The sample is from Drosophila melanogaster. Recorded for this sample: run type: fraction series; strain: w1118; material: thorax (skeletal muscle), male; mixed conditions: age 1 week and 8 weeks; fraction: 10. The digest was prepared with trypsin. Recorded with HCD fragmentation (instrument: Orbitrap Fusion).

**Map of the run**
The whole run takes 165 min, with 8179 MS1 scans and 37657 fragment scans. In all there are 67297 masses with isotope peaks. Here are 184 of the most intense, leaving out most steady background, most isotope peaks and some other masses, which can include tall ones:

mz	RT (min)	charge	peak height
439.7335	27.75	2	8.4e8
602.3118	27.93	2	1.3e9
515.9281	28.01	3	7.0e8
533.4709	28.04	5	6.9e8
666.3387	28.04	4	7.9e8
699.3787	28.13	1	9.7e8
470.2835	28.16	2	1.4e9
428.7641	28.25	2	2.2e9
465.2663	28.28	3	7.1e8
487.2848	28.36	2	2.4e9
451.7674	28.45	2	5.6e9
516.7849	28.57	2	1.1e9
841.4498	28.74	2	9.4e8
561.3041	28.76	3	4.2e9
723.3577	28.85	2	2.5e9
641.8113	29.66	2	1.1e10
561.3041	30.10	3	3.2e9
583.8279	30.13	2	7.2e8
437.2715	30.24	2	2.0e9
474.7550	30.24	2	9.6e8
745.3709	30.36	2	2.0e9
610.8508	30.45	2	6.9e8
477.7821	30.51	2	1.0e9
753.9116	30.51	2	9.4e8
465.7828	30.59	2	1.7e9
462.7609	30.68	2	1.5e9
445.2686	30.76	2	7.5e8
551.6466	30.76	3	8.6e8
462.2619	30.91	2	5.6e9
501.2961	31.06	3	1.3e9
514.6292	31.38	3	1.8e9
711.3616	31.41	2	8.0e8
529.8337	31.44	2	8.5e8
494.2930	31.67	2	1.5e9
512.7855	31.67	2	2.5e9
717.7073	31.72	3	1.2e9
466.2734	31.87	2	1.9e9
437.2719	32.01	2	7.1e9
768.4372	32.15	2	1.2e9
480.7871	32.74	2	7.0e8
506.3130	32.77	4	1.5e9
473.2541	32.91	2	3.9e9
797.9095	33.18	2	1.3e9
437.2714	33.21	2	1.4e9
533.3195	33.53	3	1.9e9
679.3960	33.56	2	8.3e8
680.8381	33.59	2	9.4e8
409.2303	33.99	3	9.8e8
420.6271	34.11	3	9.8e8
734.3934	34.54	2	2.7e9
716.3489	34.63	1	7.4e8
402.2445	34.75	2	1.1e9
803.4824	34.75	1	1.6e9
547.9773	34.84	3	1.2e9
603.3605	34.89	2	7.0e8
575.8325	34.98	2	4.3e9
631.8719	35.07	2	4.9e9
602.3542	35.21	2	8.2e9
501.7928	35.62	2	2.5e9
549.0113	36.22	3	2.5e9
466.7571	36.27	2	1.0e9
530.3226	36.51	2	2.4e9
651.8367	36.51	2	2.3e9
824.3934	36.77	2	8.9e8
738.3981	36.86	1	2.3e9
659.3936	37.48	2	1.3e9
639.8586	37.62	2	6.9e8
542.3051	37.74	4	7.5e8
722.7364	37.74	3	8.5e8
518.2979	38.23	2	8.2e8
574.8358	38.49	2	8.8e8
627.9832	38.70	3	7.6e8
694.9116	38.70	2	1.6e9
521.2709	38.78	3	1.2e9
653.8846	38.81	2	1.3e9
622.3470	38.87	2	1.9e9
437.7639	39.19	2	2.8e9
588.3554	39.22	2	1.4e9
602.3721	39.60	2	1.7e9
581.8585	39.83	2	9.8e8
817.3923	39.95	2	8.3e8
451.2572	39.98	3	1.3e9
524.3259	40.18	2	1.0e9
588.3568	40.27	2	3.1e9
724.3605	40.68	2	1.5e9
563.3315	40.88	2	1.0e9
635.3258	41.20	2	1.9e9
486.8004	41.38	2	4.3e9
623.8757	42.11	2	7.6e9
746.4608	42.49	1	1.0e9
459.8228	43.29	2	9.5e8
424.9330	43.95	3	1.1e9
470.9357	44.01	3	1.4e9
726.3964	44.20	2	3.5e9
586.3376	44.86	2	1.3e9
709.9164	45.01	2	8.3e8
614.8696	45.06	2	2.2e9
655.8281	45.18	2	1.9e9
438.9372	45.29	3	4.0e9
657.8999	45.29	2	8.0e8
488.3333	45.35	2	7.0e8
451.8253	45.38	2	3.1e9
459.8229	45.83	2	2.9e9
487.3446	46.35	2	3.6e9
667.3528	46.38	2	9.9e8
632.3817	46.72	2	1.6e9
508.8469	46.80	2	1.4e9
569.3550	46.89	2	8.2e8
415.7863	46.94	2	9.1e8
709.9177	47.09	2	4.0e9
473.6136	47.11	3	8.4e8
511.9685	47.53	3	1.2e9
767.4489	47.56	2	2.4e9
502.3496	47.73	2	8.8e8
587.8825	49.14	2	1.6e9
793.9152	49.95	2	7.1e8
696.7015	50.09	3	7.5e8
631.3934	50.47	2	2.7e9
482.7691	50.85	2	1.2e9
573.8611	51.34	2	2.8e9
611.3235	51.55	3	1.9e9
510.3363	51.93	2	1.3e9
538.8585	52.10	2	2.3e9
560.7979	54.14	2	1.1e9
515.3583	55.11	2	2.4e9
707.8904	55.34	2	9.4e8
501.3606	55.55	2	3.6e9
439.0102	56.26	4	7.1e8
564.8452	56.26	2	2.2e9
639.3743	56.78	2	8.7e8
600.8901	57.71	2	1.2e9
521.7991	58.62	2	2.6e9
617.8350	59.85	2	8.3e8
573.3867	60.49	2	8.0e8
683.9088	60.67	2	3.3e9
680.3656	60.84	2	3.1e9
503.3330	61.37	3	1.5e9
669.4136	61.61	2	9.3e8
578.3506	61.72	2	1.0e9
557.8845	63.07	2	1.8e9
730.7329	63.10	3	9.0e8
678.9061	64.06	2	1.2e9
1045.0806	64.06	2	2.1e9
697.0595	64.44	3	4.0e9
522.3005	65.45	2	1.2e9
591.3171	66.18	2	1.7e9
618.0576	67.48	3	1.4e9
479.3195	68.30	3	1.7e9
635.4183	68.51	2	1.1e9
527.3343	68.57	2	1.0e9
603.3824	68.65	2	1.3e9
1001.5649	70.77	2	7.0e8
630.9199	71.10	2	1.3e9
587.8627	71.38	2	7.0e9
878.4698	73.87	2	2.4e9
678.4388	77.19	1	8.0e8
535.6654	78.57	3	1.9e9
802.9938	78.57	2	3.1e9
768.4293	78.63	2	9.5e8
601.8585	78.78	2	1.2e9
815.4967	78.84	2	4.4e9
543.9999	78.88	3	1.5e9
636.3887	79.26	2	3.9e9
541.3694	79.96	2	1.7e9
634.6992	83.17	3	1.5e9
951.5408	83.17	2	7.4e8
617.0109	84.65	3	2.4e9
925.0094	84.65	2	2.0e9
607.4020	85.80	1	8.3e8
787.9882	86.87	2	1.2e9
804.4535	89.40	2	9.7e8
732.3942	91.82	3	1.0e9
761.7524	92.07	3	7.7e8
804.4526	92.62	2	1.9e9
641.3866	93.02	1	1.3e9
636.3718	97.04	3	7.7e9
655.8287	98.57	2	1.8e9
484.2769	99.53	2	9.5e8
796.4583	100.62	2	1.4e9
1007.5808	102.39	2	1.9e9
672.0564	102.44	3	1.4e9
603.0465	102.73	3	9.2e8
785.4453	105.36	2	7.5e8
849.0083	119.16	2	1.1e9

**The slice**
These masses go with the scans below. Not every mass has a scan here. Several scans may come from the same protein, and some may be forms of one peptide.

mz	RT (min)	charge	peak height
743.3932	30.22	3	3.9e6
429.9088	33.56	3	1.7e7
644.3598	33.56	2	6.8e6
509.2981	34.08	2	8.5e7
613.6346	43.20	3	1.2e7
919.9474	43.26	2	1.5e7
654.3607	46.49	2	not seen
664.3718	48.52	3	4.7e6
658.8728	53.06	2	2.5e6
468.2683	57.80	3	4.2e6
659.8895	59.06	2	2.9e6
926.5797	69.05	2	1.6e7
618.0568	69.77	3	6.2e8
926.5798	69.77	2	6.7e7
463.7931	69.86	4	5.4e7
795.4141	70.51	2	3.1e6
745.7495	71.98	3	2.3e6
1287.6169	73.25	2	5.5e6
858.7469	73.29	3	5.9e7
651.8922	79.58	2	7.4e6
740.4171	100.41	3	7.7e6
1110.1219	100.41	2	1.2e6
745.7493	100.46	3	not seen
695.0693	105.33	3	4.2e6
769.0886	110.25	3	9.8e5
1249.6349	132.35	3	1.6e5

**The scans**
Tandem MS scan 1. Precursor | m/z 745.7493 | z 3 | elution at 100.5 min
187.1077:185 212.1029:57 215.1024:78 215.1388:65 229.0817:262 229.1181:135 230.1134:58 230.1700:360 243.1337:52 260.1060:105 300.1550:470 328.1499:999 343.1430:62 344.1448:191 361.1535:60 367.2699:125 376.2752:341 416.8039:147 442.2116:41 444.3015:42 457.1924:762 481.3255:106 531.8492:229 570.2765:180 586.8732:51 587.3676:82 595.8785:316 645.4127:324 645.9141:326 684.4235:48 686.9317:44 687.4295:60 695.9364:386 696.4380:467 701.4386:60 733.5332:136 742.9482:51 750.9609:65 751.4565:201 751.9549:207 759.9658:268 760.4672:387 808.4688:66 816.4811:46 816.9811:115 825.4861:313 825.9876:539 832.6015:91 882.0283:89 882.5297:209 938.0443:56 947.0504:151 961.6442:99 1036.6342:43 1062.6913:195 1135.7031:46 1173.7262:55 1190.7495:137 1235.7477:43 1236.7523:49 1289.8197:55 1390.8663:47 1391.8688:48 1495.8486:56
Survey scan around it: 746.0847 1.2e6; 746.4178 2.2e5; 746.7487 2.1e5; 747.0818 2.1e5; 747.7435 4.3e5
Top candidate: (ac)-ADVEIM(ox)QTVQTEVK(tmt)K(tmt)
Confidence in the match: high, 99%
Next best: none
Source protein: FI02842p (Lmpt, Q9VVB7)
Assignments: 376.2752: y1, 733.5332: y2, 367.2699: y2^2+, 832.6015: y3, 416.8039: y3^2+, 961.6442: y4, 481.3255: y4^2+, 1062.6913: y5, 531.8492: y5^2+, 1190.7495: y6, 595.8785: y6^2+, 1289.8197: y7, 645.4127: y7^2+, 1390.8663: y8, 695.9364: y8^2+, 759.9658: y9^2+, 229.0817: b2, 328.1499: b3, 457.1924: b4, 570.2765: b5, 1173.7262: y6-NH3, 586.8732: y6-H2O^2+, 587.3676: y6-NH3^2+, 686.9317: y8-H2O^2+, 687.4295: y8-NH3^2+, 750.9609: y9-H2O^2+, 751.4565: y9-NH3^2+, 300.1550: a3, 187.1077: int. DV-CO, 212.1029: int. QT-H2O, 215.1024: int. DV, 215.1388: int. EI-CO, 229.1181: int. VE, 230.1134: int. QT, 243.1337: int. EI, 344.1448: int. DVE, 230.1700: cleaved tag, 645.9141: y7^2+ 13C, 696.4380: y8^2+ 13C, 751.9549: y9-NH3^2+ 13C, 760.4672: y9^2+ 13C, 1391.8688: y8 13C

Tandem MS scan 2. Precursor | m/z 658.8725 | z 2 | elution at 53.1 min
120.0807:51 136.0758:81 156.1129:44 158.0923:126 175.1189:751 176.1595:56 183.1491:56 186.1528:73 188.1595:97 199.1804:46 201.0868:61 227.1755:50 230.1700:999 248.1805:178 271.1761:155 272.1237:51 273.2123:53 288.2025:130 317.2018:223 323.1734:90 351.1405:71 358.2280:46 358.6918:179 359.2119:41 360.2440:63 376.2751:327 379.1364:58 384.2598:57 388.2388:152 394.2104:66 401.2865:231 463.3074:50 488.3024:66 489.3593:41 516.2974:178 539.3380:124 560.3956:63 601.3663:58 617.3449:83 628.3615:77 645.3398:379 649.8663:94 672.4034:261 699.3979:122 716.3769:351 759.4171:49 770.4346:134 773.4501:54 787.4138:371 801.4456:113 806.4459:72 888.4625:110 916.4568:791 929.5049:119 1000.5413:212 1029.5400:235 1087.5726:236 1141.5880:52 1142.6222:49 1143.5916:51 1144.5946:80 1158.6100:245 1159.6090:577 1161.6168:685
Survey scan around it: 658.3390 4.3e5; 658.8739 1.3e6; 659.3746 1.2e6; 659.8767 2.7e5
Top candidate: (tmt)-SAQEAAELLR
Confidence in the match: high, 99%
Next best: none
Source protein: Carbohydrate kinase PfkB domain-containing protein (Dmel\CG2794, Q9VPR3)
Assignments: 175.1189: y1, 288.2025: y2, 401.2865: y3, 601.3663: y5, 672.4034: y6, 801.4456: y7, 929.5049: y8, 1000.5413: y9, 317.2018: b1, 388.2388: b2, 516.2974: b3, 645.3398: b4, 716.3769: b5, 787.4138: b6, 916.4568: b7, 1029.5400: b8, 1142.6222: b9, 158.0923: y1-NH3, 271.1761: y2-NH3, 384.2598: y3-NH3, 360.2440: a2, 488.3024: a3, 617.3449: a4, 759.4171: a6, 888.4625: a7, 649.8663: precursor-H2O^2+, 199.1804: int. LL-CO, 201.0868: int. EA, 227.1755: int. LL, 272.1237: int. EAA, 230.1700: cleaved tag

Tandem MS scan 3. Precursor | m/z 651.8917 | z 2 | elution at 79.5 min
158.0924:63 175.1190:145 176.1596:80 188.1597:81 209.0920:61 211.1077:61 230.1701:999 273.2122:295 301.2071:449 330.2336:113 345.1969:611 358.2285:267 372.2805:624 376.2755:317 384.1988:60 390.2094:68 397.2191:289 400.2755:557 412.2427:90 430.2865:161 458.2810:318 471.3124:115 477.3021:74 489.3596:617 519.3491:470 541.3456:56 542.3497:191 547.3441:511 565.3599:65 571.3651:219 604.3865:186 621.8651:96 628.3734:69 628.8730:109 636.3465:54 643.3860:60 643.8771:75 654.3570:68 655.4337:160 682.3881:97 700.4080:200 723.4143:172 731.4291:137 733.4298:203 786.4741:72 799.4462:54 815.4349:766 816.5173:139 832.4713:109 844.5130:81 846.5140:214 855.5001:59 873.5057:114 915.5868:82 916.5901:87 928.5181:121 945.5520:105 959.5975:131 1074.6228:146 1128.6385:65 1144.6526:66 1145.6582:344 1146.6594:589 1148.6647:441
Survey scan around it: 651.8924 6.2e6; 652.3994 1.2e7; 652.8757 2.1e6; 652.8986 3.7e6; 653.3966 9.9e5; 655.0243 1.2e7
Top candidate: (tmt)-QIAIMSVVGR
Confidence in the match: high, 99%
Next best: none
Source protein: Mitochondrial import receptor subunit TOM40 homolog 1 (Tom40, Q9U4L6)
Assignments: 175.1190: y1, 832.4713: y8, 945.5520: y9, 358.2285: b1, 471.3124: b2, 542.3497: b3, 655.4337: b4, 786.4741: b5, 873.5057: b6, 158.0924: y1-NH3, 855.5001: b6-H2O, 330.2336: a1, 230.1701: cleaved tag

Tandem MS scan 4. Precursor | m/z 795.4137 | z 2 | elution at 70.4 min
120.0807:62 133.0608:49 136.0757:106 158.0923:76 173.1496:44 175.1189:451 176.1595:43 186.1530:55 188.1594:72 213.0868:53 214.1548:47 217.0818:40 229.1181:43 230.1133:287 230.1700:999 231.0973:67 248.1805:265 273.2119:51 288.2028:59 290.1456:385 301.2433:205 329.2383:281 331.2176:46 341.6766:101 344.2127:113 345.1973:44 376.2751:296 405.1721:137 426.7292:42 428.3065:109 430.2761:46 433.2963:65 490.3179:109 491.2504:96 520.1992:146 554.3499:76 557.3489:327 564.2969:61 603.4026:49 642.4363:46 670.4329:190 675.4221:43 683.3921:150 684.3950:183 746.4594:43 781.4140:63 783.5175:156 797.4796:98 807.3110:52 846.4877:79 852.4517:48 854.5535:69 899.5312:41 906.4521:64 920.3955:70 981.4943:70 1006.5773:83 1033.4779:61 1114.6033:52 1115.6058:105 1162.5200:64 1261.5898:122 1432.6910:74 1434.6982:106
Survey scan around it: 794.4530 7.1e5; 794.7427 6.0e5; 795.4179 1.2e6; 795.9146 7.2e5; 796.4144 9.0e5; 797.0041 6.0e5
Top candidate: (tmt)-VVEILATDDDDR
Confidence in the match: high, 99%
Next best: none
Source protein: Neural-cadherin (CadN, O15943)
Assignments: 175.1189: y1, 290.1456: y2, 405.1721: y3, 520.1992: y4, 807.3110: y7, 920.3955: y8, 1033.4779: y9, 1162.5200: y10, 1261.5898: y11, 329.2383: b1, 428.3065: b2, 557.3489: b3, 670.4329: b4, 783.5175: b5, 854.5535: b6, 158.0923: y1-NH3, 301.2433: a1, 642.4363: a4, 230.1700: cleaved tag

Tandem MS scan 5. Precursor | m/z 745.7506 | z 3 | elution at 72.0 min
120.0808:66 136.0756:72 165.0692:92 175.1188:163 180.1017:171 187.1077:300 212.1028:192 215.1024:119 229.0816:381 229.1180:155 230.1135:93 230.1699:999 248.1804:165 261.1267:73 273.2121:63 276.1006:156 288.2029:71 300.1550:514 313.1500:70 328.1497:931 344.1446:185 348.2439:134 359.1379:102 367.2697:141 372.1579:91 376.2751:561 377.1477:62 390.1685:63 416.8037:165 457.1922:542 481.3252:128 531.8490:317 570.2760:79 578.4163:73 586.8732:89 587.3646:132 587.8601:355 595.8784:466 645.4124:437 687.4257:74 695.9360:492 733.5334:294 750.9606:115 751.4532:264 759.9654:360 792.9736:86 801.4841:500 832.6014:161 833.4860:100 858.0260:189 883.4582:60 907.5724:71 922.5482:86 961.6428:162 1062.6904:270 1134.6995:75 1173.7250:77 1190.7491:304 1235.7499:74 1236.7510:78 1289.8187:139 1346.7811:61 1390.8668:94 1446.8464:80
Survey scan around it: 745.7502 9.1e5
Same precursor as scan 1, but 28 min earlier. Recurring here: scan 1's y5^2+, y6, y6^2+, y7, y7^2+, y8, y8^2+ and y9^2+.
Top candidate: (ac)-ADVEIM(ox)QTVQTEVK(tmt)K(tmt)
Confidence in the match: high, 99%
Next best: none
Source protein: FI02842p (Lmpt, Q9VVB7)
Assignments: 376.2751: y1, 733.5334: y2, 367.2697: y2^2+, 832.6014: y3, 416.8037: y3^2+, 961.6428: y4, 481.3252: y4^2+, 1062.6904: y5, 531.8490: y5^2+, 1190.7491: y6, 595.8784: y6^2+, 1289.8187: y7, 645.4124: y7^2+, 1390.8668: y8, 695.9360: y8^2+, 759.9654: y9^2+, 833.4860: y10^2+, 229.0816: b2, 328.1497: b3, 457.1922: b4, 570.2760: b5, 1173.7250: y6-NH3, 586.8732: y6-H2O^2+, 587.3646: y6-NH3^2+, 687.4257: y8-NH3^2+, 750.9606: y9-H2O^2+, 751.4532: y9-NH3^2+, 801.4841: y10-CH4SO^2+, 300.1550: a3, 187.1077: int. DV-CO, 212.1028: int. QT-H2O, 215.1024: int. DV, 229.1180: int. VE, 230.1135: int. QT, 261.1267: int. IM(ox), 276.1006: int. M(ox)Q, 344.1446: int. DVE, 359.1379: int. M(ox)QT-H2O, 372.1579: int. EIM(ox)-H2O, 377.1477: int. M(ox)QT, 390.1685: int. EIM(ox), 230.1699: cleaved tag

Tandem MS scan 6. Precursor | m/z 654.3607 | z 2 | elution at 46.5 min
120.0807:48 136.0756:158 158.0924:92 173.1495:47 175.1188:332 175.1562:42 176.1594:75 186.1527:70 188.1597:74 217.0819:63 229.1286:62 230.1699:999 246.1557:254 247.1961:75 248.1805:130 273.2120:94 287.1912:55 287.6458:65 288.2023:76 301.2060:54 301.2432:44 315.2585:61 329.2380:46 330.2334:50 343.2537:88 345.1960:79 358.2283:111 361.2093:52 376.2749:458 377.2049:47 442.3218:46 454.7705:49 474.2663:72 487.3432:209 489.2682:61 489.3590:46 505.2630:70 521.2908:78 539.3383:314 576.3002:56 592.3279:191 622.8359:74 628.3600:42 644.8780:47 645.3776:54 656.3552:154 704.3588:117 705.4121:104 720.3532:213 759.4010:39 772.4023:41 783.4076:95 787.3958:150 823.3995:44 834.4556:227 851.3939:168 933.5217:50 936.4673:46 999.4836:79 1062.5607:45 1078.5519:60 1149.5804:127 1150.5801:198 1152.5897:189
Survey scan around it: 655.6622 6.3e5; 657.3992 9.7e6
Top candidate: (tmt)-GAYALEVEAR
Confidence in the match: high, 99%
Next best: none
Source protein: Neural-cadherin (CadN, O15943)
Assignments: 175.1188: y1, 246.1557: y2, 474.2663: y4, 287.1912: b1, 358.2283: b2, 521.2908: b3, 592.3279: b4, 705.4121: b5, 834.4556: b6, 933.5217: b7, 1062.5607: b8, 158.0924: y1-NH3, 229.1286: y2-NH3, 330.2334: a2, 136.0756: Imm-Y, 230.1699: cleaved tag

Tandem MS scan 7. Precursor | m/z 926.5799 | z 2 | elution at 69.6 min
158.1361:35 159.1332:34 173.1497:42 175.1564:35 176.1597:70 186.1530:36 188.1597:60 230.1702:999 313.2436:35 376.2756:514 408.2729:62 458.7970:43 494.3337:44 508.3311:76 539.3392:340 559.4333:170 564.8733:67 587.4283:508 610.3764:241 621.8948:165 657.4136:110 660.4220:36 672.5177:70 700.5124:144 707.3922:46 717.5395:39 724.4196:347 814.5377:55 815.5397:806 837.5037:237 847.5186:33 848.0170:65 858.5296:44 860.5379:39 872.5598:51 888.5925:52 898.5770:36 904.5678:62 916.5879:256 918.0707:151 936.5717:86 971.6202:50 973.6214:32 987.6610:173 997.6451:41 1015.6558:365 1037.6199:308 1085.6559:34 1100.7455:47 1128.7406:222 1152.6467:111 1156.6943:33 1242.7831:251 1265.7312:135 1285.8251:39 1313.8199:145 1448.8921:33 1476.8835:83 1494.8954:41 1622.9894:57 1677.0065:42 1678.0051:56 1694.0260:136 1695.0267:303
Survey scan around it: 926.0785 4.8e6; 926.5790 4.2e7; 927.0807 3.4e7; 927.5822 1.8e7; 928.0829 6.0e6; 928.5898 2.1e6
Top candidate: (tmt)-K(tmt)LDTVINAYK(tmt)
Confidence in the match: high, 99%
Next best: none
Source protein: ATP synthase subunit O, mitochondrial (ATPsynO, Q24439)
Assignments: 376.2756: y1, 539.3392: y2, 610.3764: y3, 724.4196: y4, 837.5037: y5, 936.5717: y6, 1037.6199: y7, 1152.6467: y8, 1265.7312: y9, 587.4283: b1, 700.5124: b2, 815.5397: b3, 916.5879: b4, 1015.6558: b5, 508.3311: b5^2+, 1128.7406: b6, 564.8733: b6^2+, 1242.7831: b7, 621.8948: b7^2+, 1313.8199: b8, 657.4136: b8^2+, 1476.8835: b9, 707.3922: y4-NH3, 898.5770: b4-H2O, 997.6451: b5-H2O, 559.4333: a1, 672.5177: a2, 888.5925: a4, 987.6610: a5, 1100.7455: a6, 1285.8251: a8, 1448.8921: a9, 918.0707: precursor-NH3^2+, 230.1702: cleaved tag

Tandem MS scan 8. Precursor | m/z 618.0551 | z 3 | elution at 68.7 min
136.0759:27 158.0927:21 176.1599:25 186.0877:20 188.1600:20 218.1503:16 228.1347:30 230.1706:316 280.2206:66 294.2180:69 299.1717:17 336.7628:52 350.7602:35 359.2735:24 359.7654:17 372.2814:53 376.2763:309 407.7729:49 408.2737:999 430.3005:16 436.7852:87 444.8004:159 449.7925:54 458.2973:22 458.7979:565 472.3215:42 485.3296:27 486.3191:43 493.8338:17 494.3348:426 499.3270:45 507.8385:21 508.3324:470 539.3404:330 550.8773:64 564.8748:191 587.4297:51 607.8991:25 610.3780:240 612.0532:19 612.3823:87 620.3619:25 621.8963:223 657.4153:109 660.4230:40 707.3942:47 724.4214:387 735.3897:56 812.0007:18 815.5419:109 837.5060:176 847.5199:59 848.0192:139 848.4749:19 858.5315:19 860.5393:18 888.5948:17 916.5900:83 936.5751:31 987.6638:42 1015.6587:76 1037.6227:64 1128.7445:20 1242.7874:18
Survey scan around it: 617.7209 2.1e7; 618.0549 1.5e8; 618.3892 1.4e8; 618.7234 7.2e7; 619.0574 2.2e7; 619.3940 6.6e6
The same neutral mass as scan 7, in a different charge state. Shared peaks include that scan's b8^2+, y1, y2, y3, y4, y5, y6 and y7.
Top candidate: (tmt)-K(tmt)LDTVINAYK(tmt)
Confidence in the match: high, 99%
Next best: none
Source protein: ATP synthase subunit O, mitochondrial (ATPsynO, Q24439)
Assignments: 376.2763: y1, 539.3404: y2, 610.3780: y3, 724.4214: y4, 837.5060: y5, 936.5751: y6, 1037.6227: y7, 587.4297: b1, 294.2180: b1^2+, 350.7602: b2^2+, 815.5419: b3, 408.2737: b3^2+, 916.5900: b4, 458.7979: b4^2+, 1015.6587: b5, 508.3324: b5^2+, 1128.7445: b6, 564.8748: b6^2+, 1242.7874: b7, 621.8963: b7^2+, 657.4153: b8^2+, 707.3942: y4-NH3, 449.7925: b4-H2O^2+, 499.3270: b5-H2O^2+, 888.5948: a4, 987.6638: a5, 612.0532: precursor-H2O^3+, 612.3823: precursor-NH3^3+, 158.0927: int. NA-CO, 186.0877: int. NA, 228.1347: int. IN, 299.1717: int. INA, 136.0759: Imm-Y, 230.1706: cleaved tag

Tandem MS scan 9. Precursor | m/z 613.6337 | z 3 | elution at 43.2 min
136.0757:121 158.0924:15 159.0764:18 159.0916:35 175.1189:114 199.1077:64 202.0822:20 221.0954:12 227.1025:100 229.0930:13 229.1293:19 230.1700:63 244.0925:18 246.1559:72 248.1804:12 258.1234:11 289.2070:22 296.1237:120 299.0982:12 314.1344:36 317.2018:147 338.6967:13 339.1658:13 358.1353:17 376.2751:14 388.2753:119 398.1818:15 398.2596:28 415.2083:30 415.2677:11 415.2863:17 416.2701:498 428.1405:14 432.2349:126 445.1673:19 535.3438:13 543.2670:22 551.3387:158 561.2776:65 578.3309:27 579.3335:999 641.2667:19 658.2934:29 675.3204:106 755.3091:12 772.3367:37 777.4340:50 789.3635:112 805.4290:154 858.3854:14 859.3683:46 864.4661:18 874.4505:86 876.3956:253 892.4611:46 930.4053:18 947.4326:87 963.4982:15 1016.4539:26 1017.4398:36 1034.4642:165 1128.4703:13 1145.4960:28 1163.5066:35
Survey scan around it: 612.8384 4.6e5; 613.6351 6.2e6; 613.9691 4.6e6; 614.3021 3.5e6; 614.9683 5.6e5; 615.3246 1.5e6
Top candidate: (tmt)-SVYPESASNNEWAR
Confidence in the match: high, 99%
Next best: none
Source protein: Probable 26S proteasome non-ATPase regulatory subunit 3 (Rpn3, P25161)
Assignments: 175.1189: y1, 246.1559: y2, 432.2349: y3, 561.2776: y4, 675.3204: y5, 789.3635: y6, 876.3956: y7, 947.4326: y8, 1034.4642: y9, 1163.5066: y10, 317.2018: b1, 416.2701: b2, 579.3335: b3, 805.4290: b5, 892.4611: b6, 963.4982: b7, 158.0924: y1-NH3, 229.1293: y2-NH3, 415.2083: y3-NH3, 543.2670: y4-H2O, 658.2934: y5-NH3, 772.3367: y6-NH3, 858.3854: y7-H2O, 859.3683: y7-NH3, 930.4053: y8-NH3, 1016.4539: y9-H2O, 1017.4398: y9-NH3, 1145.4960: y10-H2O, 398.2596: b2-H2O, 874.4505: b6-H2O, 289.2070: a1, 388.2753: a2, 551.3387: a3, 777.4340: a5, 864.4661: a6, 159.0764: int. SA, 199.1077: int. PE-CO, 202.0822: int. SN, 227.1025: int. PE, 229.0930: int. NN, 244.0925: int. NE, 258.1234: int. WA, 296.1237: int. PES-H2O, 314.1344: int. PES, 358.1353: int. NNE, 445.1673: int. SNNE, 136.0757: Imm-Y, 159.0916: Imm-W, 230.1700: cleaved tag

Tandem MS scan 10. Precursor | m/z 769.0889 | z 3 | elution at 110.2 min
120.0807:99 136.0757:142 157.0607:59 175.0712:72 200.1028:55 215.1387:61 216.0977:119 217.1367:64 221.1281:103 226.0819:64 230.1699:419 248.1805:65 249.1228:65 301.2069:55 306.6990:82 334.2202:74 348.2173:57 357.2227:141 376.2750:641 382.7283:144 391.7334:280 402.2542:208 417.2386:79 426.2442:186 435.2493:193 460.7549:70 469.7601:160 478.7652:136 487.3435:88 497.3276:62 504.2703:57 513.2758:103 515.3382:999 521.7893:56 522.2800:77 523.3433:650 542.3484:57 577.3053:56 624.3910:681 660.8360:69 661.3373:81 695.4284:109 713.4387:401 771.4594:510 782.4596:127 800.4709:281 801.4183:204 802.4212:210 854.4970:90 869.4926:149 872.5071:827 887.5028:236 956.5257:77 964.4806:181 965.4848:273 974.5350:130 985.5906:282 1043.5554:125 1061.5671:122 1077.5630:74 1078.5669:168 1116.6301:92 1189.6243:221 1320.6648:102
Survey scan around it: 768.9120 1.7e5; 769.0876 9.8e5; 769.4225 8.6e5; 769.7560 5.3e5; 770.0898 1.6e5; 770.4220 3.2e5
Top candidate: (tmt)-ATLPTSSSSQMITFTFK(tmt)
Confidence in the match: high, 99%
Next best: none
Source protein: AT28824p (Pgm2a, Q86NU8)
Assignments: 376.2750: y1, 523.3433: y2, 624.3910: y3, 771.4594: y4, 872.5071: y5, 985.5906: y6, 1116.6301: y7, 301.2069: b1, 402.2542: b2, 515.3382: b3, 713.4387: b5, 800.4709: b6, 887.5028: b7, 974.5350: b8, 1061.5671: b9, 1189.6243: b10, 1320.6648: b11, 854.4970: y5-H2O, 497.3276: b3-H2O, 695.4284: b5-H2O, 782.4596: b6-H2O, 869.4926: b7-H2O, 956.5257: b8-H2O, 1043.5554: b9-H2O, 487.3435: a3, 157.0607: int. SS-H2O, 175.0712: int. SS, 215.1387: int. TL, 216.0977: int. SQ, 221.1281: int. TF-CO, 249.1228: int. TF, 120.0807: Imm-F, 230.1699: cleaved tag

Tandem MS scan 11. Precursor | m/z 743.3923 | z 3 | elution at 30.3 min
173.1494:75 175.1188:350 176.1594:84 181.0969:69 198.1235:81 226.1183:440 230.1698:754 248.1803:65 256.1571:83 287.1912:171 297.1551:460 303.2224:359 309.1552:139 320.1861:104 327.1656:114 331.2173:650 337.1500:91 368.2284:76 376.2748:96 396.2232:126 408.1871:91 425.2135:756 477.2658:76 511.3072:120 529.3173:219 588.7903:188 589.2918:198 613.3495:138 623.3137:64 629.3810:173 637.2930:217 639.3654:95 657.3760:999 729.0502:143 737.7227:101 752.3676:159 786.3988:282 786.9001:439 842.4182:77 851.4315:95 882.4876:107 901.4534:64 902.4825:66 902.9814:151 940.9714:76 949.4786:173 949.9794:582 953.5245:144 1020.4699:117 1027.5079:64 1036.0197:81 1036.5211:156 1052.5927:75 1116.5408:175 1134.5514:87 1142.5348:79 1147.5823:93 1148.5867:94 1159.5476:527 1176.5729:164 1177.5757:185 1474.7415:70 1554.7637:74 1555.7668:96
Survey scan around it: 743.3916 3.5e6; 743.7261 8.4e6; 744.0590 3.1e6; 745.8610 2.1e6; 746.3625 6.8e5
Top candidate: (tmt)-TPTQPQAVPAQSRPDYSR
Confidence in the match: high, 99%
Next best: none
Source protein: Cyclin-G-associated kinase (aux, Q9VMY8)
Assignments: 175.1188: y1, 425.2135: y3, 637.2930: y5, 1176.5729: y10, 588.7903: y10^2+, 1474.7415: y13, 786.3988: y14^2+, 949.4786: y17^2+, 331.2173: b1, 529.3173: b3, 657.3760: b4, 882.4876: b6, 953.5245: b7, 1052.5927: b8, 902.4825: b15^2+, 408.1871: y3-NH3, 1159.5476: y10-NH3, 1554.7637: y14-NH3, 940.9714: y17-NH3^2+, 511.3072: b3-H2O, 639.3654: b4-H2O, 303.2224: a1, 629.3810: a4, 737.7227: precursor-NH3^3+, 198.1235: int. QP-CO, 226.1183: int. QP, 297.1551: int. PQA, 309.1552: int. PTQ-H2O, 327.1656: int. PTQ, 396.2232: int. PQAV, 623.3137: int. PTQPQA, 230.1698: cleaved tag, 589.2918: y10^2+ 13C, 786.9001: y14^2+ 13C, 1177.5757: y10 13C, 1555.7668: y14-NH3 13C

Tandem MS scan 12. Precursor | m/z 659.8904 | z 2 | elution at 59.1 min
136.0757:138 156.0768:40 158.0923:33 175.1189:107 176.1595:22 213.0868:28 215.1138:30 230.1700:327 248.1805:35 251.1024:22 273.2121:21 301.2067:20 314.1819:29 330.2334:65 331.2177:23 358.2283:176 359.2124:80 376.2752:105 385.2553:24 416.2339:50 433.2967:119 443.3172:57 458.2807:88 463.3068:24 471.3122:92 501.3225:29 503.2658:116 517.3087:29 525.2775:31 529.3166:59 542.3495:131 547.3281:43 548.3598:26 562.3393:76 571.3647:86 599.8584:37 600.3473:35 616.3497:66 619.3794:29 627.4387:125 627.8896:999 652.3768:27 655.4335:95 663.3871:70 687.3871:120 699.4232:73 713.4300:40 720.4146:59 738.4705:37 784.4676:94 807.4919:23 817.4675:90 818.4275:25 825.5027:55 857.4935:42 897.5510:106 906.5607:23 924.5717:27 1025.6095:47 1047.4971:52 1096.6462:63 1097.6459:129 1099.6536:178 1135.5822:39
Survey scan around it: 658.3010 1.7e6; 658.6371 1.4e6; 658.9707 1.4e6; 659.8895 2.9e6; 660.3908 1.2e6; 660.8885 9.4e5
Relative to scan 3, this peptide measures about 16.00 Da heavier. The peaks in common include scan 3's b1, b2, b3, b4 and y1.
Top candidate: (tmt)-QIAIM(ox)SVVGR
Confidence in the match: high, 99%
Next best: none
Source protein: Mitochondrial import receptor subunit TOM40 homolog 1 (Tom40, Q9U4L6)
Assignments: 175.1189: y1, 517.3087: y5, 358.2283: b1, 471.3122: b2, 542.3495: b3, 655.4335: b4, 158.0923: y1-NH3, 215.1138: y2-NH3, 314.1819: y3-NH3, 600.3473: y6-CH4SO, 713.4300: y7-CH4SO, 784.4676: y8-CH4SO, 897.5510: y9-CH4SO, 738.4705: b5-CH4SO, 825.5027: b6-CH4SO, 924.5717: b7-CH4SO, 330.2334: a1, 443.3172: a2, 627.4387: a4, 627.8896: precursor-CH4SO^2+, 230.1700: cleaved tag

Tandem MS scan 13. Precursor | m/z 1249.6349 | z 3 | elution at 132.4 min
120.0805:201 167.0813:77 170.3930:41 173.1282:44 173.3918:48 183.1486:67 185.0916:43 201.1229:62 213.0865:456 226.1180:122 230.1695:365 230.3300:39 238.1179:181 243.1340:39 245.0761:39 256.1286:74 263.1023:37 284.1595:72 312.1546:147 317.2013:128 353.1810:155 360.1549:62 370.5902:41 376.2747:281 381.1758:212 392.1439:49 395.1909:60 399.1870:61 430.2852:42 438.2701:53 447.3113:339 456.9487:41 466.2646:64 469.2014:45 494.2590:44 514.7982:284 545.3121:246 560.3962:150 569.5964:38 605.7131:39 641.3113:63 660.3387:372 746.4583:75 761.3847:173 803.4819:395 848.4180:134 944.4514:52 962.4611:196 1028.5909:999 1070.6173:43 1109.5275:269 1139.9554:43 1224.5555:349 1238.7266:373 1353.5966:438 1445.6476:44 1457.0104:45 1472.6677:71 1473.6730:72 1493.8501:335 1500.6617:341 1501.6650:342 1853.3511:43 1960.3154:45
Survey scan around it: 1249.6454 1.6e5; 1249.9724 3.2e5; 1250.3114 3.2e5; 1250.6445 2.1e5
Top candidate: (tmt)-SIDDTSNFDEFPDVSLEIPSAPIPQGGEIAK(tmt)
Confidence in the match: high, 99%
Next best: none
Source protein: Serine/threonine-protein kinase tricornered (trc, Q9NBK5)
Assignments: 376.2747: y1, 447.3113: y2, 560.3962: y3, 746.4583: y5, 803.4819: y6, 1028.5909: y8, 514.7982: y8^2+, 1238.7266: y10, 1493.8501: y13, 317.2013: b1, 430.2852: b2, 545.3121: b3, 660.3387: b4, 761.3847: b5, 848.4180: b6, 962.4611: b7, 1109.5275: b8, 1224.5555: b9, 1353.5966: b10, 1500.6617: b11, 944.4514: b7-H2O, 1472.6677: a11, 167.0813: int. PS-H2O, 173.1282: int. SL-CO, 185.0916: int. PS, 201.1229: int. SL, 213.0865: int. PD, 226.1180: int. PQ, 238.1179: int. PSA-H2O, 243.1340: int. LE, 245.0761: int. DE, 256.1286: int. PSA, 263.1023: int. FD, 312.1546: int. PDV, 353.1810: int. PSAP, 360.1549: int. FPD, 392.1439: int. FDE, 399.1870: int. PDVS, 466.2646: int. PSAPI, 469.2014: int. PQGGE, 641.3113: int. PDVSLE, 120.0805: Imm-F, 230.1695: cleaved tag, 1473.6730: a11 13C, 1501.6650: b11 13C

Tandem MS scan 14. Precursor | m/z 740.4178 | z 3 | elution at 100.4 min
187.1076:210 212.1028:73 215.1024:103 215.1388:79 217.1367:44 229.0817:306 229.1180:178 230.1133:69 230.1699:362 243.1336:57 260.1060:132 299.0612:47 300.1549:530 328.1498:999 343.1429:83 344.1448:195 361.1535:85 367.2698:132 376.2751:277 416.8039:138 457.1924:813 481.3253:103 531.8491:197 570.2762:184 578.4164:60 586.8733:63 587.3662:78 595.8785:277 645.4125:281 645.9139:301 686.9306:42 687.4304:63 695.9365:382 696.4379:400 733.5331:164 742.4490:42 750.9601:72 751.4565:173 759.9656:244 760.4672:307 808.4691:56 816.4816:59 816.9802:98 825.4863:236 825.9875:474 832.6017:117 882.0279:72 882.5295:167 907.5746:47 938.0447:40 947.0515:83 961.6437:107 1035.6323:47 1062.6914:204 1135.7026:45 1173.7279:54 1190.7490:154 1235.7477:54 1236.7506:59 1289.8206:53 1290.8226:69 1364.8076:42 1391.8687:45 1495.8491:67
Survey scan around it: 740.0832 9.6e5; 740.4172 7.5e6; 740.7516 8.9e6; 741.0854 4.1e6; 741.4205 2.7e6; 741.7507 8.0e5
Compared with scan 1, this peptide measures about 15.99 Da lighter. The peaks in common include scan 1's y5, y5^2+, y6, y6^2+, y7, y7^2+, y8^2+ and y9^2+.
Top candidate: (ac)-ADVEIMQTVQTEVK(tmt)K(tmt)
Confidence in the match: high, 99%
Next best: none
Source protein: FI02842p (Lmpt, Q9VVB7)
Assignments: 376.2751: y1, 733.5331: y2, 367.2698: y2^2+, 832.6017: y3, 416.8039: y3^2+, 961.6437: y4, 481.3253: y4^2+, 1062.6914: y5, 531.8491: y5^2+, 1190.7490: y6, 595.8785: y6^2+, 1289.8206: y7, 645.4125: y7^2+, 695.9365: y8^2+, 759.9656: y9^2+, 825.4863: y10^2+, 882.0279: y11^2+, 229.0817: b2, 328.1498: b3, 457.1924: b4, 570.2762: b5, 1173.7279: y6-NH3, 586.8733: y6-H2O^2+, 587.3662: y6-NH3^2+, 686.9306: y8-H2O^2+, 750.9601: y9-H2O^2+, 751.4565: y9-NH3^2+, 816.4816: y10-H2O^2+, 816.9802: y10-NH3^2+, 938.0447: y12-NH3^2+, 300.1549: a3, 187.1076: int. DV-CO, 212.1028: int. QT-H2O, 215.1024: int. DV, 215.1388: int. EI-CO, 229.1180: int. VE, 230.1133: int. QT, 243.1336: int. EI, 260.1060: int. MQ, 343.1429: int. MQT-H2O, 344.1448: int. DVE, 361.1535: int. MQT, 230.1699: cleaved tag, 645.9139: y7^2+ 13C, 687.4304: y8-H2O^2+ 13C, 696.4379: y8^2+ 13C, 760.4672: y9^2+ 13C, 1290.8226: y7 13C

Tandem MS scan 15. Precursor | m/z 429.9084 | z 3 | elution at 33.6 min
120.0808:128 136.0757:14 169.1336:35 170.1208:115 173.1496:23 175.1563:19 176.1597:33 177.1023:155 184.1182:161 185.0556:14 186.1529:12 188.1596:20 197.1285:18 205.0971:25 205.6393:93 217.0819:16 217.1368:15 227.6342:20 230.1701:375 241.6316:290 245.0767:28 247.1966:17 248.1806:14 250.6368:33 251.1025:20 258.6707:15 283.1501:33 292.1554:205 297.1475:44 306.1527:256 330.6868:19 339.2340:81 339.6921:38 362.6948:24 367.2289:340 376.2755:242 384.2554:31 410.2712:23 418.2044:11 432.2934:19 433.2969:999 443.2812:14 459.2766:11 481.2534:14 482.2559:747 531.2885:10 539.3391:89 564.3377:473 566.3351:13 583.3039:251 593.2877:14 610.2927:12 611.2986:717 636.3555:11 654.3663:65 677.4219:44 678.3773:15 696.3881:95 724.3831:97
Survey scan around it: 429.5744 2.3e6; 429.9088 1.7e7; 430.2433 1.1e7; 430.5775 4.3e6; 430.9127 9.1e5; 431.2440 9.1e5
Top candidate: (tmt)-HDELMGK(tmt)
Confidence in the match: high, 99%
Next best: none
Source protein: Mitochondrial potassium channel ATP-binding subunit (Dmel\CG1824, Q9VYL5)
Assignments: 376.2755: y1, 433.2969: y2, 564.3377: y3, 677.4219: y4, 367.2289: b1, 184.1182: b1^2+, 482.2559: b2, 241.6316: b2^2+, 611.2986: b3, 306.1527: b3^2+, 724.3831: b4, 362.6948: b4^2+, 593.2877: b3-H2O, 297.1475: b3-H2O^2+, 339.2340: a1, 583.3039: a3, 696.3881: a4, 217.0819: int. DE-CO, 245.0767: int. DE, 230.1701: cleaved tag

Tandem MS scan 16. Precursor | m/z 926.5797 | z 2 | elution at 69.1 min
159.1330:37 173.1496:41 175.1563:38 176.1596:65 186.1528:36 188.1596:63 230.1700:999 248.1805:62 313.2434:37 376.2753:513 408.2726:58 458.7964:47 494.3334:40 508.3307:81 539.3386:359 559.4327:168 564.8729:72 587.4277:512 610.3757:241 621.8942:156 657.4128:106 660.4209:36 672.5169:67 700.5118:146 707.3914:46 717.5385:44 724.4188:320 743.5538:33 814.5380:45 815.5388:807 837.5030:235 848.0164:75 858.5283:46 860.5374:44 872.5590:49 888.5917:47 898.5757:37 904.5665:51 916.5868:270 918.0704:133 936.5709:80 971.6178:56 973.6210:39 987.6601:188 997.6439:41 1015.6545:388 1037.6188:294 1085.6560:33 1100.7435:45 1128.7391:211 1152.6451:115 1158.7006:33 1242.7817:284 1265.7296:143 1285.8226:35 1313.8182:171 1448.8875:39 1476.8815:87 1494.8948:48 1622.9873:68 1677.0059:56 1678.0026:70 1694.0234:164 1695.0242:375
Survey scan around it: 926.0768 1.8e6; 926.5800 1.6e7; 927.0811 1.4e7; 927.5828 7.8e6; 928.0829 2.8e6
The same precursor as scan 7. Recurring here: scan 7's y2, y3, y4, y5, y6, y7, y8 and y9.
Top candidate: (tmt)-K(tmt)LDTVINAYK(tmt)
Confidence in the match: high, 99%
Next best: none
Source protein: ATP synthase subunit O, mitochondrial (ATPsynO, Q24439)
Assignments: 376.2753: y1, 539.3386: y2, 610.3757: y3, 724.4188: y4, 837.5030: y5, 936.5709: y6, 1037.6188: y7, 1152.6451: y8, 1265.7296: y9, 587.4277: b1, 700.5118: b2, 815.5388: b3, 916.5868: b4, 1015.6545: b5, 508.3307: b5^2+, 1128.7391: b6, 564.8729: b6^2+, 1242.7817: b7, 621.8942: b7^2+, 1313.8182: b8, 657.4128: b8^2+, 1476.8815: b9, 707.3914: y4-NH3, 898.5757: b4-H2O, 997.6439: b5-H2O, 559.4327: a1, 672.5169: a2, 888.5917: a4, 987.6601: a5, 1100.7435: a6, 1285.8226: a8, 1448.8875: a9, 918.0704: precursor-NH3^2+, 230.1700: cleaved tag

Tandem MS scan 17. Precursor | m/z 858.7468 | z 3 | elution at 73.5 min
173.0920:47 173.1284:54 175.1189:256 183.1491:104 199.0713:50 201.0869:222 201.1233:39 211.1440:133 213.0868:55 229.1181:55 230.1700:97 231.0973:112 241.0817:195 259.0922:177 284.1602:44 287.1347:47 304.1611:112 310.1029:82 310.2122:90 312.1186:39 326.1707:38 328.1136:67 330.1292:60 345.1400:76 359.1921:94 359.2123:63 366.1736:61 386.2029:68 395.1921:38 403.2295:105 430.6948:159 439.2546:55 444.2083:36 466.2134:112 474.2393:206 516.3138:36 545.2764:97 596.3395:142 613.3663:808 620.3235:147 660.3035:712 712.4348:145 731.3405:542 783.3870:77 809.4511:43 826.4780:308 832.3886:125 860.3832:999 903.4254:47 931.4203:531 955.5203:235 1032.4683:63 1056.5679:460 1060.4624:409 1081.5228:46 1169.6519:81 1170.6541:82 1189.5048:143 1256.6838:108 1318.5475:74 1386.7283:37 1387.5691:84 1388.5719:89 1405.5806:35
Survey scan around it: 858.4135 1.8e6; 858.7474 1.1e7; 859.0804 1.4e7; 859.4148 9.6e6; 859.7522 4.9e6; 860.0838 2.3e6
Top candidate: (tmt)-EDADAEAEEESLTENVPIVER
Confidence in the match: high, 99%
Next best: none
Source protein: Uncharacterized protein, isoform M (CG8154, M9PF57)
Assignments: 175.1189: y1, 304.1611: y2, 403.2295: y3, 516.3138: y4, 613.3663: y5, 712.4348: y6, 826.4780: y7, 955.5203: y8, 1056.5679: y9, 1169.6519: y10, 1256.6838: y11, 359.2123: b1, 474.2393: b2, 545.2764: b3, 660.3035: b4, 731.3405: b5, 860.3832: b6, 931.4203: b7, 1060.4624: b8, 1189.5048: b9, 1318.5475: b10, 1405.5806: b11, 287.1347: y2-NH3, 386.2029: y3-NH3, 596.3395: y5-NH3, 809.4511: y7-NH3, 1387.5691: b11-H2O, 832.3886: a6, 903.4254: a7, 1032.4683: a8, 173.0920: int. AE-CO, 173.1284: int. SL-CO, 183.1491: int. PI-CO, 201.0869: int. AE, 201.1233: int. SL, 211.1440: int. PI, 213.0868: int. TE-H2O, 229.1181: int. VE, 231.0973: int. TE, 241.0817: int. EE-H2O, 259.0922: int. EE, 310.2122: int. VPI, 312.1186: int. EAE-H2O, 330.1292: int. EAE, 345.1400: int. TEN, 439.2546: int. PIVE, 444.2083: int. TENV, 230.1700: cleaved tag, 1170.6541: y10 13C, 1388.5719: b11-H2O 13C

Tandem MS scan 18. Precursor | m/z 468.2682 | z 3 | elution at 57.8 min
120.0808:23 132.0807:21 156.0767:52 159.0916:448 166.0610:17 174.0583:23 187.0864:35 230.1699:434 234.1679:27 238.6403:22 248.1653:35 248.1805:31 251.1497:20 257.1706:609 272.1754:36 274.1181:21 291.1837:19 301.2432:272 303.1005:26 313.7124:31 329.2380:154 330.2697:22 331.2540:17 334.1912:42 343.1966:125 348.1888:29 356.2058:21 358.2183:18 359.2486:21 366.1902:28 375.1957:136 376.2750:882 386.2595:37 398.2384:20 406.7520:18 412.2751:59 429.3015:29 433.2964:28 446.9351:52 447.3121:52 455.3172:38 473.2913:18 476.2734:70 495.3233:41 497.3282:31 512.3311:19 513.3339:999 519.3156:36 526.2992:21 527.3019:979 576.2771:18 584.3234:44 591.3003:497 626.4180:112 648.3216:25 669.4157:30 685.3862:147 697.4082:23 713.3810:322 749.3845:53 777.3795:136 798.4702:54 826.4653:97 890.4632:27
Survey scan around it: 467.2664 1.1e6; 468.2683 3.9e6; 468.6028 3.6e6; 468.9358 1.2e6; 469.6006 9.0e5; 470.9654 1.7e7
Top candidate: (tmt)-VM(ox)DWIHK(tmt)
Confidence in the match: high, 99%
Next best: none
Source protein: Larval serum protein 2 (Lsp2, Q24388)
Assignments: 376.2750: y1, 513.3339: y2, 257.1706: y2^2+, 626.4180: y3, 313.7124: y3^2+, 406.7520: y4^2+, 329.2380: b1, 476.2734: b2, 591.3003: b3, 777.3795: b4, 890.4632: b5, 359.2486: y1-NH3, 495.3233: y2-H2O, 398.2384: y4-NH3^2+, 412.2751: b2-CH4SO, 527.3019: b3-CH4SO, 713.3810: b4-CH4SO, 826.4653: b5-CH4SO, 301.2432: a1, 749.3845: a4, 446.9351: precursor-CH4SO^3+, 251.1497: int. IH, 159.0916: Imm-W, 230.1699: cleaved tag

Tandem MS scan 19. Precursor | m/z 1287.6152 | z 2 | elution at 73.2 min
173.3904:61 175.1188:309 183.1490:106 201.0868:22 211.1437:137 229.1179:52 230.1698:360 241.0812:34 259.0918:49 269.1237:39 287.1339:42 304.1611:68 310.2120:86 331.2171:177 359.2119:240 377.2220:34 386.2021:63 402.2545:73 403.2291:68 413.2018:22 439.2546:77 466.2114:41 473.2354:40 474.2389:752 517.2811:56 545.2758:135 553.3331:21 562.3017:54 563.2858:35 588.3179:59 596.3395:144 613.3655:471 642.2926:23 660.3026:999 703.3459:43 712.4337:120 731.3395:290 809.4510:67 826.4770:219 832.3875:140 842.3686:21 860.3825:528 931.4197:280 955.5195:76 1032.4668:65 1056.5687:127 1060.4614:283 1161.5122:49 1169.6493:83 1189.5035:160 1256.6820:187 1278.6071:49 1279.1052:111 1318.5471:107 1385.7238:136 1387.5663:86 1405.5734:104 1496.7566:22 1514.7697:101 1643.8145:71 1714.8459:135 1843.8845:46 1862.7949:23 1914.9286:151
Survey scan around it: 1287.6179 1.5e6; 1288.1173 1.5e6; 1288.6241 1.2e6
Same neutral mass as scan 17, at another charge and at about the same time. Shared peaks include that scan's y3, y5, y6, y7, y8, y9, y10 and y11.
Top candidate: (tmt)-EDADAEAEEESLTENVPIVER
Confidence in the match: high, 99%
Next best: none
Source protein: Uncharacterized protein, isoform M (CG8154, M9PF57)
Assignments: 175.1188: y1, 304.1611: y2, 403.2291: y3, 613.3655: y5, 712.4337: y6, 826.4770: y7, 955.5195: y8, 1056.5687: y9, 1169.6493: y10, 1256.6820: y11, 1385.7238: y12, 1514.7697: y13, 1643.8145: y14, 1714.8459: y15, 1843.8845: y16, 1914.9286: y17, 359.2119: b1, 474.2389: b2, 545.2758: b3, 660.3026: b4, 731.3395: b5, 860.3825: b6, 931.4197: b7, 1060.4614: b8, 1189.5035: b9, 1318.5471: b10, 1405.5734: b11, 1862.7949: b15, 287.1339: y2-NH3, 386.2021: y3-NH3, 596.3395: y5-NH3, 809.4510: y7-NH3, 1496.7566: y13-H2O, 642.2926: b4-H2O, 842.3686: b6-H2O, 1387.5663: b11-H2O, 331.2171: a1, 517.2811: a3, 703.3459: a5, 832.3875: a6, 1032.4668: a8, 1161.5122: a9, 1278.6071: precursor-H2O^2+, 1279.1052: precursor-NH3^2+, 183.1490: int. PI-CO, 201.0868: int. AE, 211.1437: int. PI, 229.1179: int. VE, 241.0812: int. EE-H2O, 259.0918: int. EE, 310.2120: int. VPI, 439.2546: int. PIVE, 230.1698: cleaved tag

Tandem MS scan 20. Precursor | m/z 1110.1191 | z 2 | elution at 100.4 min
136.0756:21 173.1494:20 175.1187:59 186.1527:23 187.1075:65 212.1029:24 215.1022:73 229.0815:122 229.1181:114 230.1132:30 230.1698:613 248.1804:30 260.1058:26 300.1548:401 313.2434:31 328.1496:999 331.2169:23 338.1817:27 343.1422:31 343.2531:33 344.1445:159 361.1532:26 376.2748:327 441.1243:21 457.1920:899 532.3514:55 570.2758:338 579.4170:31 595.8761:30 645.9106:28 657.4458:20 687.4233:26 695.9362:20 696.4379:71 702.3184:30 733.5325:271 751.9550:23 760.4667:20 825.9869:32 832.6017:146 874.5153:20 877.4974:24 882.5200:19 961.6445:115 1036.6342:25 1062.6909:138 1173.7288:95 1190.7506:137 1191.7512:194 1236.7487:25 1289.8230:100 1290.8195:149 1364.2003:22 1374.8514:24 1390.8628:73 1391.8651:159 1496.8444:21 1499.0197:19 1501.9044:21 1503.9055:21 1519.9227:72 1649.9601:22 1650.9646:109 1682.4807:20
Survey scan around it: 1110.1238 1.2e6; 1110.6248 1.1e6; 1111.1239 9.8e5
The same neutral mass as scan 14, in a different charge state and at about the same time. Shared peaks include scan 14's y1, y2, y3, y4, y5, y6, y7 and y8^2+.
Top candidate: (ac)-ADVEIMQTVQTEVK(tmt)K(tmt)
Confidence in the match: high, 99%
Next best: none
Source protein: FI02842p (Lmpt, Q9VVB7)
Assignments: 376.2748: y1, 733.5325: y2, 832.6017: y3, 961.6445: y4, 1062.6909: y5, 1190.7506: y6, 1289.8230: y7, 1390.8628: y8, 695.9362: y8^2+, 1649.9601: y10, 229.0815: b2, 328.1496: b3, 457.1920: b4, 570.2758: b5, 1173.7288: y6-NH3, 687.4233: y8-NH3^2+, 1501.9044: y9-NH3, 300.1548: a3, 187.1075: int. DV-CO, 212.1029: int. QT-H2O, 215.1022: int. DV, 229.1181: int. VE, 230.1132: int. QT, 260.1058: int. MQ, 343.1422: int. MQT-H2O, 344.1445: int. DVE, 361.1532: int. MQT, 230.1698: cleaved tag, 1191.7512: y6 13C, 1290.8195: y7 13C

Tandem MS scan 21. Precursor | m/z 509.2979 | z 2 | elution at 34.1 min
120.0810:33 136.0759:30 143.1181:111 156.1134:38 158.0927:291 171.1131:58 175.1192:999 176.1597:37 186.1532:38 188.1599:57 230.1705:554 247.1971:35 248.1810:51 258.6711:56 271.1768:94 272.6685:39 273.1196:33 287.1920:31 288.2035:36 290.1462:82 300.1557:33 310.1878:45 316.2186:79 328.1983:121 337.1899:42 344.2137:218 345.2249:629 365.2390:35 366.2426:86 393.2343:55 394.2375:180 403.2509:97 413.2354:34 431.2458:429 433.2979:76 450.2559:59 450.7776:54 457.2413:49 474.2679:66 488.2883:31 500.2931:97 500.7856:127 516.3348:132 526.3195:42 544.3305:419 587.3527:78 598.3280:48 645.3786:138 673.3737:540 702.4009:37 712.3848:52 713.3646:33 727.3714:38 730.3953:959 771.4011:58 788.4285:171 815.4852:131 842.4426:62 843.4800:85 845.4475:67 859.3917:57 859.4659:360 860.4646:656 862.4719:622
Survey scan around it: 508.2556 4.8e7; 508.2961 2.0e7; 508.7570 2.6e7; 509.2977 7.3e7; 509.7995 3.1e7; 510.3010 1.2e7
Top candidate: (tmt)-NSLEGIR
Confidence in the match: high, 99%
Next best: none
Source protein: Probable 26S proteasome non-ATPase regulatory subunit 3 (Rpn3, P25161)
Assignments: 175.1192: y1, 288.2035: y2, 345.2249: y3, 474.2679: y4, 587.3527: y5, 344.2137: b1, 431.2458: b2, 544.3305: b3, 673.3737: b4, 730.3953: b5, 843.4800: b6, 158.0927: y1-NH3, 271.1768: y2-NH3, 328.1983: y3-NH3, 457.2413: y4-NH3, 413.2354: b2-H2O, 526.3195: b3-H2O, 712.3848: b5-H2O, 713.3646: b5-NH3, 316.2186: a1, 403.2509: a2, 516.3348: a3, 645.3786: a4, 702.4009: a5, 815.4852: a6, 500.2931: precursor-H2O^2+, 500.7856: precursor-NH3^2+, 143.1181: int. GI-CO, 171.1131: int. GI, 300.1557: int. LEG, 230.1705: cleaved tag

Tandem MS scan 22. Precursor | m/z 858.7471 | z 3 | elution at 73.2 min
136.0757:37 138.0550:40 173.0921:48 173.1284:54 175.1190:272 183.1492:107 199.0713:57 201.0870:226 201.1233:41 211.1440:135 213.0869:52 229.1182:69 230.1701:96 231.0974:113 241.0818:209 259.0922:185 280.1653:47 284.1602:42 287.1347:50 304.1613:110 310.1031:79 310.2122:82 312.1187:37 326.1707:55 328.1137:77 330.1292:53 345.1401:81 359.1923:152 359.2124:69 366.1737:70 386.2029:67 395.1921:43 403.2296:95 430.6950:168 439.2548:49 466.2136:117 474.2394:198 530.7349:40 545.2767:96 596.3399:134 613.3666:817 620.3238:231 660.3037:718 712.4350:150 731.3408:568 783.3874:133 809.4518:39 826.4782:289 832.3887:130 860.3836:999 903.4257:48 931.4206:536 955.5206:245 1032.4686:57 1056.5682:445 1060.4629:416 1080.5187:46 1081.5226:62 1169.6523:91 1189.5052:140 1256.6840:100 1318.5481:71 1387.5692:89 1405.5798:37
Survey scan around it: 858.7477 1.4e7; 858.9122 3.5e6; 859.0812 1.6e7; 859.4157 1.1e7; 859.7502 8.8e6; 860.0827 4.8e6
Same precursor as scan 17 and at about the same time. Shared peaks include scan 17's y3, y5, y6, y7, y8, y9, y10 and y11.
Top candidate: (tmt)-EDADAEAEEESLTENVPIVER
Confidence in the match: high, 99%
Next best: none
Source protein: Uncharacterized protein, isoform M (CG8154, M9PF57)
Assignments: 175.1190: y1, 304.1613: y2, 403.2296: y3, 613.3666: y5, 712.4350: y6, 826.4782: y7, 955.5206: y8, 1056.5682: y9, 1169.6523: y10, 1256.6840: y11, 359.2124: b1, 474.2394: b2, 545.2767: b3, 660.3037: b4, 731.3408: b5, 860.3836: b6, 931.4206: b7, 1060.4629: b8, 1189.5052: b9, 1318.5481: b10, 1405.5798: b11, 287.1347: y2-NH3, 386.2029: y3-NH3, 596.3399: y5-NH3, 809.4518: y7-NH3, 1387.5692: b11-H2O, 832.3887: a6, 903.4257: a7, 1032.4686: a8, 173.0921: int. AE-CO, 173.1284: int. SL-CO, 183.1492: int. PI-CO, 201.0870: int. AE, 201.1233: int. SL, 211.1440: int. PI, 213.0869: int. TE-H2O, 229.1182: int. VE, 231.0974: int. TE, 241.0818: int. EE-H2O, 259.0922: int. EE, 310.2122: int. VPI, 312.1187: int. EAE-H2O, 330.1292: int. EAE, 345.1401: int. TEN, 439.2548: int. PIVE, 230.1701: cleaved tag

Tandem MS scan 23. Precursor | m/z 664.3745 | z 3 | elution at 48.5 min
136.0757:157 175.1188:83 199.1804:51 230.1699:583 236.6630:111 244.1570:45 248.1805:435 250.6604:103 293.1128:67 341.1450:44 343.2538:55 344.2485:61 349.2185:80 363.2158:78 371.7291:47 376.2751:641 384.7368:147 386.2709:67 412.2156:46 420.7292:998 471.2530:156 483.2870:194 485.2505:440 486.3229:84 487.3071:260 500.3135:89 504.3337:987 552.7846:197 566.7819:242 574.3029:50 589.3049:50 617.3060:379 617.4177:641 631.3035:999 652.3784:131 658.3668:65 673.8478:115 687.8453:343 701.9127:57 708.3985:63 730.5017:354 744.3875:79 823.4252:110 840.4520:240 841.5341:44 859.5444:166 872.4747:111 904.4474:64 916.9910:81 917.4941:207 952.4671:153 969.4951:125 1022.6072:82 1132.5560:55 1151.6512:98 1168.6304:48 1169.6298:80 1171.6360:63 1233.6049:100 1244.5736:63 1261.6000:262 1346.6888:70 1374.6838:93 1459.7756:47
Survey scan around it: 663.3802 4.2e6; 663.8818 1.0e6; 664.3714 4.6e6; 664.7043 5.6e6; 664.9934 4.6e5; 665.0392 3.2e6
Top candidate: (tmt)-RNPQDEYELIQK(tmt)
Confidence in the match: fairly high, 90%
Next best: none
Source protein: non-specific serine/threonine protein kinase (hppy, A1ZBH7)
Assignments: 376.2751: y1, 504.3337: y2, 617.4177: y3, 730.5017: y4, 859.5444: y5, 1022.6072: y6, 1151.6512: y7, 386.2709: b1, 500.3135: b2, 250.6604: b2^2+, 363.2158: b4^2+, 840.4520: b5, 420.7292: b5^2+, 969.4951: b6, 485.2505: b6^2+, 1132.5560: b7, 566.7819: b7^2+, 1261.6000: b8, 631.3035: b8^2+, 1374.6838: b9, 687.8453: b9^2+, 744.3875: b10^2+, 486.3229: y2-H2O, 487.3071: y2-NH3, 244.1570: y2-NH3^2+, 841.5341: y5-H2O, 483.2870: b2-NH3, 708.3985: b4-NH3, 823.4252: b5-NH3, 412.2156: b5-NH3^2+, 952.4671: b6-NH3, 1244.5736: b8-NH3, 1233.6049: a8, 1346.6888: a9, 658.3668: precursor-H2O^3+, 293.1128: int. EY, 341.1450: int. PQD, 136.0757: Imm-Y, 230.1699: cleaved tag

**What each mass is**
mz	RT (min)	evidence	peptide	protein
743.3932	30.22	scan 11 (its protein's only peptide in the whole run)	(tmt)-TPTQPQAVPAQSRPDYSR	aux (rests on one peptide)
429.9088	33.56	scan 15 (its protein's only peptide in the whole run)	(tmt)-HDELMGK(tmt)	Mitochondrial potassium channel ATP-binding subunit (Q9VYL5) (rests on one peptide)
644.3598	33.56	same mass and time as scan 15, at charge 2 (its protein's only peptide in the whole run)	(tmt)-HDELMGK(tmt)	Mitochondrial potassium channel ATP-binding subunit (Q9VYL5) (rests on one peptide)
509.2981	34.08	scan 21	(tmt)-NSLEGIR	Rpn3
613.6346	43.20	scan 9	(tmt)-SVYPESASNNEWAR	Rpn3
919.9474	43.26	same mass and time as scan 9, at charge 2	(tmt)-SVYPESASNNEWAR	Rpn3
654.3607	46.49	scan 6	(tmt)-GAYALEVEAR	CadN
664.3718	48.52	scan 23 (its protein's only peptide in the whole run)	(tmt)-RNPQDEYELIQK(tmt)	hppy (rests on one peptide)
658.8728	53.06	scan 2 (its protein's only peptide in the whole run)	(tmt)-SAQEAAELLR	Carbohydrate kinase PfkB domain-containing protein (Q9VPR3) (rests on one peptide)
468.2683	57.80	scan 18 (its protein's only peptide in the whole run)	(tmt)-VM(ox)DWIHK(tmt)	Lsp2 (rests on one peptide)
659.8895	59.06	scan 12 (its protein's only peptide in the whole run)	(tmt)-QIAIM(ox)SVVGR	Tom40 (rests on one peptide)
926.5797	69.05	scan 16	(tmt)-K(tmt)LDTVINAYK(tmt)	ATPsynO
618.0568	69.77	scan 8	(tmt)-K(tmt)LDTVINAYK(tmt)	ATPsynO
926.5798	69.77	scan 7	(tmt)-K(tmt)LDTVINAYK(tmt)	ATPsynO
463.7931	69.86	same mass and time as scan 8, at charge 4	(tmt)-K(tmt)LDTVINAYK(tmt)	ATPsynO
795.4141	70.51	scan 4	(tmt)-VVEILATDDDDR	CadN
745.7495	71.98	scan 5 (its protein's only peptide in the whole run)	(ac)-ADVEIM(ox)QTVQTEVK(tmt)K(tmt)	Lmpt (rests on one peptide)
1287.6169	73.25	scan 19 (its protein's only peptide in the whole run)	(tmt)-EDADAEAEEESLTENVPIVER	Uncharacterized protein, isoform M (M9PF57) (rests on one peptide)
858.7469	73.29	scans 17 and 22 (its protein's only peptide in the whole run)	(tmt)-EDADAEAEEESLTENVPIVER	Uncharacterized protein, isoform M (M9PF57) (rests on one peptide)
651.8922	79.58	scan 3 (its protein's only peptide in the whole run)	(tmt)-QIAIMSVVGR	Tom40 (rests on one peptide)
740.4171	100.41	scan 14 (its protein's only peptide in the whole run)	(ac)-ADVEIMQTVQTEVK(tmt)K(tmt)	Lmpt (rests on one peptide)
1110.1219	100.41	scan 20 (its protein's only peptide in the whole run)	(ac)-ADVEIMQTVQTEVK(tmt)K(tmt)	Lmpt (rests on one peptide)
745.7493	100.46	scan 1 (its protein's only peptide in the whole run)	(ac)-ADVEIM(ox)QTVQTEVK(tmt)K(tmt)	Lmpt (rests on one peptide)
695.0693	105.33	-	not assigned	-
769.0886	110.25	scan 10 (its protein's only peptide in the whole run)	(tmt)-ATLPTSSSSQMITFTFK(tmt)	Pgm2a (rests on one peptide)
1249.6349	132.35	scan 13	(tmt)-SIDDTSNFDEFPDVSLEIPSAPIPQGGEIAK(tmt)	trc

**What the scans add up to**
- Scans 4 and 6: 2 peptides of Neural-cadherin (CadN, O15943). These scans cover residues 1371-1380 and 1983-1994 of its 3097 residues.
- Scans 9 and 21: 2 peptides of Probable 26S proteasome non-ATPase regulatory subunit 3 (Rpn3, P25161). These scans cover residues 183-189 and 235-248 of its 494 residues.